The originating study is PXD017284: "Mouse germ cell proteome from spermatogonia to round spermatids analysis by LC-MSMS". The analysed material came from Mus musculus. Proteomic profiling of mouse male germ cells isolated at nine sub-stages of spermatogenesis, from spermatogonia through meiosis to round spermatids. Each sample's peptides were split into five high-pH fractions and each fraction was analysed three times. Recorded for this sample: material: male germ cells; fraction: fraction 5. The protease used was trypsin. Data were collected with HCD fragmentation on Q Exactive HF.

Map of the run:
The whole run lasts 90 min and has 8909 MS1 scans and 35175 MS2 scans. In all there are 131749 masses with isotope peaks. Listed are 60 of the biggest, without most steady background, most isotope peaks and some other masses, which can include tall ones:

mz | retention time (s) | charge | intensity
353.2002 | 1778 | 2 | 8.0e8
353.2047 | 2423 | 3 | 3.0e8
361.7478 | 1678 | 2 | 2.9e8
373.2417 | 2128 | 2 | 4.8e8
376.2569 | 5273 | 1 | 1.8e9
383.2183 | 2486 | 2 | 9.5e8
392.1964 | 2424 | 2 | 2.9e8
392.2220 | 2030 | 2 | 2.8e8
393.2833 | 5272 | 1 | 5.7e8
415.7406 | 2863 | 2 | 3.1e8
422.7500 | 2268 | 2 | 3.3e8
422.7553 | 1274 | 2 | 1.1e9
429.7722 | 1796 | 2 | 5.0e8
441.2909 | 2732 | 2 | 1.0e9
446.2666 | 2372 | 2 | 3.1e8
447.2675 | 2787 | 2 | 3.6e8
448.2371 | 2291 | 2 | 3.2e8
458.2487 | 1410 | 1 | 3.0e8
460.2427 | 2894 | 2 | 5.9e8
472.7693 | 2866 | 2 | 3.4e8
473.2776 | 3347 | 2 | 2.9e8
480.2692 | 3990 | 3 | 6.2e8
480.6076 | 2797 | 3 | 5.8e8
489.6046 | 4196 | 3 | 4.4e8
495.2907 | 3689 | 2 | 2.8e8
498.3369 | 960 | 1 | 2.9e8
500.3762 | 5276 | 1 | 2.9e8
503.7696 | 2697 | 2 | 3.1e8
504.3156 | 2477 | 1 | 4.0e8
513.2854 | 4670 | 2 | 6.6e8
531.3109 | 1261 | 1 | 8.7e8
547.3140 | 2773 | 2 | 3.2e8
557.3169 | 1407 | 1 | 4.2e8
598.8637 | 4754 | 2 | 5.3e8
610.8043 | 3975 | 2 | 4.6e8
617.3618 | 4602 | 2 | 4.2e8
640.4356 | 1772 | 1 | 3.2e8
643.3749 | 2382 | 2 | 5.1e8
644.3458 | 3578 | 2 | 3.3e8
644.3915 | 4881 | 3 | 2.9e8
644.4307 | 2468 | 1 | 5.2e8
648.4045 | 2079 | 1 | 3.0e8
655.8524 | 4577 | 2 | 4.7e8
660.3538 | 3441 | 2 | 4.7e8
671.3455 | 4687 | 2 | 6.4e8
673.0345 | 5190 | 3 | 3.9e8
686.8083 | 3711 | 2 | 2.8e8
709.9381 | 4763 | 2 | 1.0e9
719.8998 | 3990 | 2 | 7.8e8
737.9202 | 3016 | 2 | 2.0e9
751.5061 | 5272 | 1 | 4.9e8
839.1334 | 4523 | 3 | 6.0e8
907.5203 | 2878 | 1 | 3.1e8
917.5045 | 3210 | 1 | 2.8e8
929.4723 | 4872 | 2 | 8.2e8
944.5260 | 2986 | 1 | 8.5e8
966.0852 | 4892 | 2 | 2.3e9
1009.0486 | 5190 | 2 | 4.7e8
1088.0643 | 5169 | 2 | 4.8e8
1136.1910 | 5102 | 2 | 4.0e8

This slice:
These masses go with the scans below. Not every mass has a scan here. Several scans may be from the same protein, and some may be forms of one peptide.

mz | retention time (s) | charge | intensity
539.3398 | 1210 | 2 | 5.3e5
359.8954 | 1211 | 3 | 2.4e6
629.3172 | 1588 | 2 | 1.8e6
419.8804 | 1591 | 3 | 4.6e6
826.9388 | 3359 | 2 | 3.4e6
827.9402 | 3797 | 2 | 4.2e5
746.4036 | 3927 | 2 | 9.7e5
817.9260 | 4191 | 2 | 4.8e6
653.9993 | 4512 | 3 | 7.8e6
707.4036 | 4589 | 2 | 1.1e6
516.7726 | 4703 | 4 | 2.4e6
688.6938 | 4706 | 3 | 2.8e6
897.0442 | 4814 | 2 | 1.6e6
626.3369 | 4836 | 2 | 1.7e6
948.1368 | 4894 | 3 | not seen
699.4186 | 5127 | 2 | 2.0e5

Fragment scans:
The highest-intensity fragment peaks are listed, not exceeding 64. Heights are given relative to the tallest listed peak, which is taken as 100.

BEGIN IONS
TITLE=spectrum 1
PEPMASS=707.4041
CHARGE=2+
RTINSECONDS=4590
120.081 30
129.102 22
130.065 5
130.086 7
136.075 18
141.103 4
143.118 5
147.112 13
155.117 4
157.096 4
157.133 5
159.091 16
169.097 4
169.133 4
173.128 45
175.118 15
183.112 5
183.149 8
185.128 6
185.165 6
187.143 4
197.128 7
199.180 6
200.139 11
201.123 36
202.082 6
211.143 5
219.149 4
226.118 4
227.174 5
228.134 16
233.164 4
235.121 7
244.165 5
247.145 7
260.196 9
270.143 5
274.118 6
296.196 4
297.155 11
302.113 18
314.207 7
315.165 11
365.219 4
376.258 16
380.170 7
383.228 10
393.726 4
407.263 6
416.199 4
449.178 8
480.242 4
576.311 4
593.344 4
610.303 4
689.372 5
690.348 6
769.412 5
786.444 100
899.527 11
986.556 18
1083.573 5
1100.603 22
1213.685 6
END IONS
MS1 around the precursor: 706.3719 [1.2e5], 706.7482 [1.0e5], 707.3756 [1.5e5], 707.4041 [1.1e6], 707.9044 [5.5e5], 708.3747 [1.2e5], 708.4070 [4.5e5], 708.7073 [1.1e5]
Top hit: SLLNSLPLNSLSR [99%]
Source protein: Renin receptor (Atp6ap2, Q9CYN9)
Peak assignments:
- 175.118: y1+
- 576.311: y5+
- 786.444: y7+
- 393.726: y7++
- 899.527: y8+
- 986.556: y9+
- 1100.603: y10+
- 1213.685: y11+
- 201.123: b2+
- 314.207: b3+
- 769.412: y7-NH3+
- 1083.573: y10-NH3+
- 183.112: b2-H2O+
- 296.196: b3-H2O+
- 173.128: a2+
- 183.149: int(LP-CO)
- 199.180: int(LL-CO)
- 200.139: int(LN-CO)
- 202.082: int(NS)
- 211.143: int(LP)
- 227.174: int(LL)
- 228.134: int(LN)
- 297.155: int(LNS-H2O)
- 315.165: int(LNS)

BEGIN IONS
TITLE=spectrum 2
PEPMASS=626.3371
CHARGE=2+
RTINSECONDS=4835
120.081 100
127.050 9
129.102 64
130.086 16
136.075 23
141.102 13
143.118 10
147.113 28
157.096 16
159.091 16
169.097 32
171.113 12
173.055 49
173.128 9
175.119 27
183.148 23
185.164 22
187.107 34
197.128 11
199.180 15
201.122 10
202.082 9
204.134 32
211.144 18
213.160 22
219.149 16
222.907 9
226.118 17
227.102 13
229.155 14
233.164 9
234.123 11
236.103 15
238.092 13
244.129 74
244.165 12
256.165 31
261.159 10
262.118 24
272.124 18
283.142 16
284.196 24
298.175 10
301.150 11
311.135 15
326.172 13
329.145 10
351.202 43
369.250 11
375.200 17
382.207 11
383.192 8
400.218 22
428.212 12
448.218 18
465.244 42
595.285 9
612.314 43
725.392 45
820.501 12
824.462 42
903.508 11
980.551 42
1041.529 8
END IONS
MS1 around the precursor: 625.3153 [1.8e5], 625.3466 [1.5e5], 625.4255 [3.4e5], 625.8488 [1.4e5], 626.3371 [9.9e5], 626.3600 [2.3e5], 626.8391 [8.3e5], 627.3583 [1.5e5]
Top hit: GN[Deamidated]VGVVLFNFGK [98%]
Source protein: Deoxyuridine 5'-triphosphate nucleotidohydrolase (Dut, Q9CQ43)
Peak assignments:
- 147.113: y1+
- 204.134: y2+
- 351.202: y3+
- 465.244: y4+
- 612.314: y5+
- 725.392: y6+
- 824.462: y7+
- 980.551: y9+
- 173.055: b2+
- 272.124: b3+
- 329.145: b4+
- 428.212: b5+
- 129.102: y1-H2O+
- 130.086: y1-NH3+
- 187.107: y2-NH3+
- 448.218: y4-NH3+
- 595.285: y5-NH3+
- 311.135: b4-H2O+
- 244.129: a3+
- 301.150: a4+
- 400.218: a5+
- 157.096: int(VG)
- 185.164: int(VL-CO)
- 213.160: int(VL)
- 233.164: int(LF-CO)
- 234.123: int(FN-CO)
- 256.165: int(VGV)
- 261.159: int(LF)
- 262.118: int(FN)
- 369.250: int(GVVL)
- 375.200: int(LFN)
- 120.081: F immonium

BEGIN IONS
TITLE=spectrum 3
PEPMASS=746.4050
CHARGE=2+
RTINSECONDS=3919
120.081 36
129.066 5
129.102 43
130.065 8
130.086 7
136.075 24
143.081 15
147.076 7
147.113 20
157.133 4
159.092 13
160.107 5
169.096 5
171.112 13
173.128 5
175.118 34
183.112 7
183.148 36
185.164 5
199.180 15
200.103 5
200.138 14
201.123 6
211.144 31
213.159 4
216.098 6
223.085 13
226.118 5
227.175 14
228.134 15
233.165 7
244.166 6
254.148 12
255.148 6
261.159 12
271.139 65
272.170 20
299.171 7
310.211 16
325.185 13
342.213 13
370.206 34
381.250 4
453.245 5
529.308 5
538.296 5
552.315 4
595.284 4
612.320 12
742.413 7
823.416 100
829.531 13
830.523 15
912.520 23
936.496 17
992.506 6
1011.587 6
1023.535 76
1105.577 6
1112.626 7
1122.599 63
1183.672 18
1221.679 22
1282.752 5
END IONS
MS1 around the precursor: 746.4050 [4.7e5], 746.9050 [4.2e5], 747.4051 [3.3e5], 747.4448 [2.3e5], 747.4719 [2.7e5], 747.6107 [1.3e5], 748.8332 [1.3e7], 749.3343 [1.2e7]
Top hit: AAQVVSLPNPGWPR [99%]
Source protein: General transcription factor 3C polypeptide 2 (Gtf3c2, D3Z7I0)
Peak assignments:
- 175.118: y1+
- 272.170: y2+
- 612.320: y5+
- 823.416: y7+
- 936.496: y8+
- 1023.535: y9+
- 1122.599: y10+
- 1221.679: y11+
- 143.081: b2+
- 271.139: b3+
- 370.206: b4+
- 255.148: y2-NH3+
- 1105.577: y10-NH3+
- 538.296: b6-H2O+
- 342.213: a4+
- 173.128: int(SL-CO)
- 183.112: int(SL-H2O)
- 183.148: int(LP-CO)
- 200.103: int(AQ)
- 200.138: int(QV-CO)
- 201.123: int(SL)
- 211.144: int(LP)
- 228.134: int(QV)
- 299.171: int(AQV)
- 325.185: int(LPN)
- 159.092: W immonium

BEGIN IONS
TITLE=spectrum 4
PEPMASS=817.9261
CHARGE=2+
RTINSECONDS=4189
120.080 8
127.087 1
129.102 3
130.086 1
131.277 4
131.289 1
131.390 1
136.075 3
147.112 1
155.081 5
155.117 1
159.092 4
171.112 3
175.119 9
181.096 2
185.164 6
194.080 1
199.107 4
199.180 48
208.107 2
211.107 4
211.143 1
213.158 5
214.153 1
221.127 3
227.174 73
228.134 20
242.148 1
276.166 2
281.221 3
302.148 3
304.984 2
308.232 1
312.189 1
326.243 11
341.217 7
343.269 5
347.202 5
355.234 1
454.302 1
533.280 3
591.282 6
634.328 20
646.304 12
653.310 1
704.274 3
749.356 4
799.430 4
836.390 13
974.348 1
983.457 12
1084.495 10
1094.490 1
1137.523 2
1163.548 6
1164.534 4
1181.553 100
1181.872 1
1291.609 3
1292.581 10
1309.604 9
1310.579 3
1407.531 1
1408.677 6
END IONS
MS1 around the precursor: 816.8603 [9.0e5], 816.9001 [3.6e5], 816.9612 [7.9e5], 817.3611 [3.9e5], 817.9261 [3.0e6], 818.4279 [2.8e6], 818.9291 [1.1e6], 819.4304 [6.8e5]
Top hit: ILVQPTFSDTWATR [99%]
Source protein: Kinesin family member 13B (Kif13b, A0A286YCV9)
Peak assignments:
- 175.119: y1+
- 276.166: y2+
- 347.202: y3+
- 533.280: y4+
- 634.328: y5+
- 749.356: y6+
- 836.390: y7+
- 983.457: y8+
- 1084.495: y9+
- 1181.553: y10+
- 591.282: y10++
- 1309.604: y11+
- 1408.677: y12+
- 227.174: b2+
- 326.243: b3+
- 454.302: b4+
- 1163.548: y10-H2O+
- 1164.534: y10-NH3+
- 1291.609: y11-H2O+
- 1292.581: y11-NH3+
- 646.304: y11-H2O++
- 308.232: b3-H2O+
- 199.180: a2+
- 171.112: int(PT-CO)
- 181.096: int(PT-H2O)
- 185.164: int(LV-CO)
- 199.107: int(PT)
- 213.158: int(LV)
- 228.134: int(VQ)
- 341.217: int(LVQ)
- 120.080: F immonium
- 159.092: W immonium

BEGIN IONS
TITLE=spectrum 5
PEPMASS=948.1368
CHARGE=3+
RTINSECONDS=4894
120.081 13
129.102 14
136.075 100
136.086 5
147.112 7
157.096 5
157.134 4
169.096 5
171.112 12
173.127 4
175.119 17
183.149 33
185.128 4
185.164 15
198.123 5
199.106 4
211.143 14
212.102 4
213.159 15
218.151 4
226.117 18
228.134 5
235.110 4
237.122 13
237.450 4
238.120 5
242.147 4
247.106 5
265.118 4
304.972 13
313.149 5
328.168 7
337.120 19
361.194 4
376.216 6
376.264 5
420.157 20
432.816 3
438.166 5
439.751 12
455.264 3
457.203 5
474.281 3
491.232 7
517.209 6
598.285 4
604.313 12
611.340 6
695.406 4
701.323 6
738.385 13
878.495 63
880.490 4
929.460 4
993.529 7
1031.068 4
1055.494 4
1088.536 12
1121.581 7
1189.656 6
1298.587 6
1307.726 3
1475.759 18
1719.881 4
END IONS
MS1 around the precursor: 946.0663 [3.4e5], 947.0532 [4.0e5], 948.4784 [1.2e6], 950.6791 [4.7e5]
Top hit: no reliable match

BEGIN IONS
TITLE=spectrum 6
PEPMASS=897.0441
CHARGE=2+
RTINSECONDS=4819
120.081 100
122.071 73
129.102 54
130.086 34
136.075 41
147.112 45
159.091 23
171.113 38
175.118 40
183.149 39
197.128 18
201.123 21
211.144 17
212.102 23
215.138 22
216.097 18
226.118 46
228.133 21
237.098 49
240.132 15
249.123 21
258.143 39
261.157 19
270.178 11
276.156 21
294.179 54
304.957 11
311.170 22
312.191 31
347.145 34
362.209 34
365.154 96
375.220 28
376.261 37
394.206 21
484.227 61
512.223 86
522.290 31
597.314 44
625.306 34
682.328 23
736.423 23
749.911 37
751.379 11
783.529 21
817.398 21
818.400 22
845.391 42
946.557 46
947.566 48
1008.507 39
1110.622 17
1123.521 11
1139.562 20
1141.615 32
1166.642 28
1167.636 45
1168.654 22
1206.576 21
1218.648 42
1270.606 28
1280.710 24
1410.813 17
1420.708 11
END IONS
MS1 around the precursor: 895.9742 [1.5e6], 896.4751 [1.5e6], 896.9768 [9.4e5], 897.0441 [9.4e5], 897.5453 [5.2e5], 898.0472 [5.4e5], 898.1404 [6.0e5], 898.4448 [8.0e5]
Top hit: no reliable match

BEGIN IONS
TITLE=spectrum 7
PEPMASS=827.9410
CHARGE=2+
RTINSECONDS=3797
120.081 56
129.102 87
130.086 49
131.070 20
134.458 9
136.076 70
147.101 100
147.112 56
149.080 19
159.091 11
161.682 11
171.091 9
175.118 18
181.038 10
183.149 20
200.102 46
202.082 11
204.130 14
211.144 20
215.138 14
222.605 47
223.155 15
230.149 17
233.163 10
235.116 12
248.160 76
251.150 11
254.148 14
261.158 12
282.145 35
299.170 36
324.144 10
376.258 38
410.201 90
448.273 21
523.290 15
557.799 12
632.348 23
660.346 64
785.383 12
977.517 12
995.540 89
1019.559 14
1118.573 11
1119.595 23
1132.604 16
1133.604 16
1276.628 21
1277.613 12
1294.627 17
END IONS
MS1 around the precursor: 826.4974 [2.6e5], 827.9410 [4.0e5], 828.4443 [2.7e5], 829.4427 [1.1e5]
Top hit: [Gln->pyro-Glu]-QVAQLHPLSSYSITK [99%]
Source protein: Putative pre-mRNA-splicing factor ATP-dependent RNA helicase DHX32 (Dhx32, Q8BZS9)
Peak assignments:
- 147.112: y1+
- 248.160: y2+
- 448.273: y4+
- 995.540: y9+
- 1132.604: y10+
- 282.145: b3+
- 410.201: b4+
- 523.290: b5+
- 660.346: b6+
- 1294.627: b12+
- 129.102: y1-H2O+
- 130.086: y1-NH3+
- 230.149: y2-H2O+
- 977.517: y9-H2O+
- 557.799: y10-H2O++
- 1276.628: b12-H2O+
- 1277.613: b12-NH3+
- 254.148: a3+
- 632.348: a6+
- 183.149: int(PL-CO)
- 200.102: int(AQ)
- 211.144: int(PL)
- 215.138: int(IT)
- 223.155: int(LH-CO)
- 251.150: int(LH)
- 299.170: int(VAQ)
- 136.076: Y immonium
- 1133.604: y10+ iso1

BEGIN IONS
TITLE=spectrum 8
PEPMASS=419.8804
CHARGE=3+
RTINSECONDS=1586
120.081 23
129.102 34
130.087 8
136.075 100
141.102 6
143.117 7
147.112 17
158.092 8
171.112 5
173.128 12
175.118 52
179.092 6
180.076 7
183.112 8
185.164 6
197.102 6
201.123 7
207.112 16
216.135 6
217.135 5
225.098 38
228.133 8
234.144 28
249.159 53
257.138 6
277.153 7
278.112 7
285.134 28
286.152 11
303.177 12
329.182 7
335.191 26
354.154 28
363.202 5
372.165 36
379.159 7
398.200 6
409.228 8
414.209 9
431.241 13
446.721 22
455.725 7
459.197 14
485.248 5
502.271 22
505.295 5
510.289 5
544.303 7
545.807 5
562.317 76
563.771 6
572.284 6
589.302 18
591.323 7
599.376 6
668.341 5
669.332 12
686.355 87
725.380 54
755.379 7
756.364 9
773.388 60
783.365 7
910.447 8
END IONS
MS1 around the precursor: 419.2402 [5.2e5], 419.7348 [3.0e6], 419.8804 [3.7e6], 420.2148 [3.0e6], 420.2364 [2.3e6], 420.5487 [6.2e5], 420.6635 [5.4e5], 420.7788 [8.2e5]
Top hit: LSFHSPSAQQR [99%]
Source protein: Kinesin family member 13B (Kif13b, A0A286YCV9)
Peak assignments:
- 175.118: y1+
- 303.177: y2+
- 431.241: y3+
- 502.271: y4+
- 589.302: y5+
- 686.355: y6+
- 773.388: y7+
- 910.447: y8+
- 455.725: y8++
- 201.123: b2+
- 485.248: b4+
- 572.284: b5+
- 669.332: b6+
- 756.364: b7+
- 414.209: b8++
- 158.092: y1-NH3+
- 286.152: y2-NH3+
- 668.341: y6-H2O+
- 755.379: y7-H2O+
- 446.721: y8-H2O++
- 563.771: y10-H2O++
- 183.112: b2-H2O+
- 173.128: a2+
- 354.154: int(SFH-H2O)
- 372.165: int(SFH)
- 459.197: int(SFHS)
- 120.081: F immonium

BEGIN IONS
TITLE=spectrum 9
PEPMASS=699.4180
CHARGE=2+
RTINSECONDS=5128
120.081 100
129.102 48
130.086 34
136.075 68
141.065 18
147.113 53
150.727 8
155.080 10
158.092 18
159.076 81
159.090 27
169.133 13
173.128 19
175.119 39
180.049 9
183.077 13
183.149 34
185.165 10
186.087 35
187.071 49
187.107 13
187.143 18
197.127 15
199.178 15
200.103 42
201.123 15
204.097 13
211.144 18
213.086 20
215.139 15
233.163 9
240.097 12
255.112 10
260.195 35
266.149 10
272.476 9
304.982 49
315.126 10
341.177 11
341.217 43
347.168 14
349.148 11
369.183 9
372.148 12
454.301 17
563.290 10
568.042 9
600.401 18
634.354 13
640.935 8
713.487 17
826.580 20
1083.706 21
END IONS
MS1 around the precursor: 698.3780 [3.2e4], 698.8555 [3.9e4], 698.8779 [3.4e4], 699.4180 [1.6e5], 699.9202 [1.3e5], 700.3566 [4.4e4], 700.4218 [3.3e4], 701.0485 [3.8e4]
Top hit: DAQGSILINLLLK [99%]
Source protein: ATR-interacting protein (Atrip, Q8BMG1)
Peak assignments:
- 147.113: y1+
- 260.195: y2+
- 600.401: y5+
- 713.487: y6+
- 826.580: y7+
- 1083.706: y10+
- 187.071: b2+
- 315.126: b3+
- 372.148: b4+
- 129.102: y1-H2O+
- 130.086: y1-NH3+
- 159.076: a2+
- 341.217: int(LIN)
- 454.301: int(ILIN)

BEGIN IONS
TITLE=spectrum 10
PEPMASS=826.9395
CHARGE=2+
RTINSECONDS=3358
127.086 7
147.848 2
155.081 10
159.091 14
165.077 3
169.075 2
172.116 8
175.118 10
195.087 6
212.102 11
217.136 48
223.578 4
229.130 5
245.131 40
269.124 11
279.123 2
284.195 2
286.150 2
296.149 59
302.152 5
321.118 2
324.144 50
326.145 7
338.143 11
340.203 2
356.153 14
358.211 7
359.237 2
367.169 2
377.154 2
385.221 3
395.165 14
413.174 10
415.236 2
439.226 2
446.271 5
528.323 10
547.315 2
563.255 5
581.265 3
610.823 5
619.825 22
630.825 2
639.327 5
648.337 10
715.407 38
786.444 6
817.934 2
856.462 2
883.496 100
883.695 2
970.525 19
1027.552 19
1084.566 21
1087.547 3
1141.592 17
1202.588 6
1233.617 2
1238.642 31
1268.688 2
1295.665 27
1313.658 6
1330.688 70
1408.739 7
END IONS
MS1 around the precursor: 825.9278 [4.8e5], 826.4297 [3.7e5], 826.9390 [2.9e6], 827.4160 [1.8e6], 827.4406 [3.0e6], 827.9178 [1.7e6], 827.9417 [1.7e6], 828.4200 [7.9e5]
Top hit: MLLGPGGGSPAPATSLAR [99%]
Source protein: Coiled-coil domain-containing protein 137 (Ccdc137, Q8R0K4)
Peak assignments:
- 175.118: y1+
- 359.237: y3+
- 446.271: y4+
- 547.315: y5+
- 715.407: y7+
- 786.444: y8+
- 883.496: y9+
- 970.525: y10+
- 1027.552: y11+
- 1084.566: y12+
- 1141.592: y13+
- 1238.642: y14+
- 619.825: y14++
- 1295.665: y15+
- 648.337: y15++
- 1408.739: y16+
- 245.131: b2+
- 358.211: b3+
- 415.236: b4+
- 229.130: y2-NH3+
- 610.823: y14-H2O++
- 639.327: y15-H2O++
- 340.203: b3-H2O+
- 217.136: a2+
- 817.934: precursor-H2O++
- 127.086: int(GP-CO)
- 155.081: int(GP)
- 212.102: int(GPG)
- 269.124: int(GPGG)
- 284.195: int(LLG)
- 356.153: int(PGGGS)

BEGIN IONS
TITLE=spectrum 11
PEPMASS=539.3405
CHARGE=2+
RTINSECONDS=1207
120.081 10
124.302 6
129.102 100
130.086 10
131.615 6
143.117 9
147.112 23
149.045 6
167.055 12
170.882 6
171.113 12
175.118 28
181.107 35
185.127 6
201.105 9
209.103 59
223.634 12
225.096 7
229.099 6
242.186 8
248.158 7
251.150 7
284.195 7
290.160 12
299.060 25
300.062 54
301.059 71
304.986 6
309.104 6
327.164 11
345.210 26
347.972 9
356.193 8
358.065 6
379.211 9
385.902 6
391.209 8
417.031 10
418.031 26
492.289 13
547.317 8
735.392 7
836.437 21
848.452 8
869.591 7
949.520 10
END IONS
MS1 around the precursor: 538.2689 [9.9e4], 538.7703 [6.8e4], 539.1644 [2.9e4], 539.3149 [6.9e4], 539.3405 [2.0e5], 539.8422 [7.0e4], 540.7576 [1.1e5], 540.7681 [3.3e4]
Top hit: HAVALLKPTK [99%]
Source protein: Ubiquinone biosynthesis monooxygenase COQ6, mitochondrial (Coq6, Q8R1S0)
Peak assignments:
- 147.112: y1+
- 248.158: y2+
- 345.210: y3+
- 209.103: b2+
- 379.211: b4+
- 492.289: b5+
- 129.102: y1-H2O+
- 130.086: y1-NH3+
- 290.160: b3-H2O+
- 181.107: a2+
- 284.195: int(VAL)

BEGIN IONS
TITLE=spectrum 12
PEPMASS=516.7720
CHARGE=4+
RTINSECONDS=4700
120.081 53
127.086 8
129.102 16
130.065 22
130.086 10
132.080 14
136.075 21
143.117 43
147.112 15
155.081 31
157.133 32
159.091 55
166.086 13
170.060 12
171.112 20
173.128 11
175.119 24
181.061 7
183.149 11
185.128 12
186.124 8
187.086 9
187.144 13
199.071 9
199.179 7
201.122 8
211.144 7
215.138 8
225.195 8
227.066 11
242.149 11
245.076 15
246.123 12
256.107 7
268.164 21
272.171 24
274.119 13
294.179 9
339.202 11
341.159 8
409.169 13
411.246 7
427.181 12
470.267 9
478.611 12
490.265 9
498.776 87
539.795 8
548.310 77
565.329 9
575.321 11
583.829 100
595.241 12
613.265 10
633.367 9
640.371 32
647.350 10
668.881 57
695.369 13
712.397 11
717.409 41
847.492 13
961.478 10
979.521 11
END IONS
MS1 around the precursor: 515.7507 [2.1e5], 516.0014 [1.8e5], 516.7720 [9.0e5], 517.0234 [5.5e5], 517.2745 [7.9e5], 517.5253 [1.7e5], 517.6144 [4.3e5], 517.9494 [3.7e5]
Top hit: EDLSWPGLAVGNLFHRPR [99%]
Source protein: Renin receptor (Atp6ap2, Q9CYN9)
Peak assignments:
- 175.119: y1+
- 272.171: y2+
- 565.329: y4+
- 712.397: y5+
- 470.267: y7++
- 498.776: y8++
- 548.310: y9++
- 583.829: y10++
- 640.371: y11++
- 668.881: y12++
- 717.409: y13++
- 478.611: y13+++
- 245.076: b2+
- 411.246: y3-NH3+
- 695.369: y5-NH3+
- 979.521: y8-NH3+
- 490.265: y8-NH3++
- 539.795: y9-NH3++
- 575.321: y10-NH3++
- 227.066: b2-H2O+
- 427.181: b4-H2O+
- 613.265: b5-H2O+
- 127.086: int(PG-CO)
- 143.117: int(GL-CO)
- 155.081: int(PG)
- 157.133: int(LA-CO)
- 171.112: int(GL)
- 173.128: int(LS-CO)
- 185.128: int(LA)
- 201.122: int(LS)
- 242.149: int(GLA)
- 246.123: int(SW-CO)
- 256.107: int(SW-H2O)
- 268.164: int(PGL)
- 274.119: int(SW)
- 339.202: int(PGLA)
- 341.159: int(WPG)
- 120.081: F immonium
- 159.091: W immonium

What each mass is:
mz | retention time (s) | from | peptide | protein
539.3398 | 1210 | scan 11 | HAVALLKPTK | Coq6
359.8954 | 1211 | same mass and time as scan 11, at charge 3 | HAVALLKPTK | Coq6
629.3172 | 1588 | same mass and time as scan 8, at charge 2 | LSFHSPSAQQR | Kif13b
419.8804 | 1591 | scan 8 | LSFHSPSAQQR | Kif13b
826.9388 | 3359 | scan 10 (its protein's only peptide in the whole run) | MLLGPGGGSPAPATSLAR | Ccdc137 (rests on one peptide)
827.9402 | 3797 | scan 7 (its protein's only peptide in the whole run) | [Gln->pyro-Glu]-QVAQLHPLSSYSITK | Dhx32 (rests on one peptide)
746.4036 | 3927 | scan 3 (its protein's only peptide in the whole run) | AAQVVSLPNPGWPR | Gtf3c2 (rests on one peptide)
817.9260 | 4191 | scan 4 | ILVQPTFSDTWATR | Kif13b
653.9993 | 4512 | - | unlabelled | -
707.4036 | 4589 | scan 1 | SLLNSLPLNSLSR | Atp6ap2
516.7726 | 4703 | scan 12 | EDLSWPGLAVGNLFHRPR | Atp6ap2
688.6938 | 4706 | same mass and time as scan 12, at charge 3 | EDLSWPGLAVGNLFHRPR | Atp6ap2
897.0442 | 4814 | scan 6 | unlabelled | -
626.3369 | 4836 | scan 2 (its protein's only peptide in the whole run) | GN[Deamidated]VGVVLFNFGK | Dut (rests on one peptide)
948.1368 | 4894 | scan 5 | unlabelled | -
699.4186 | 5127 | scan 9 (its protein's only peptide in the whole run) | DAQGSILINLLLK | Atrip (rests on one peptide)

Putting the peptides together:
- Scans 1 and 12: 2 peptides of Renin receptor (Atp6ap2, Q9CYN9). These scans cover residues 57-74 and 164-176 of its 350 residues.
- Scans 4 and 8: 2 peptides of Kinesin family member 13B (Kif13b, A0A286YCV9). These scans cover residues 657-667 and 1491-1504 of its 1847 residues.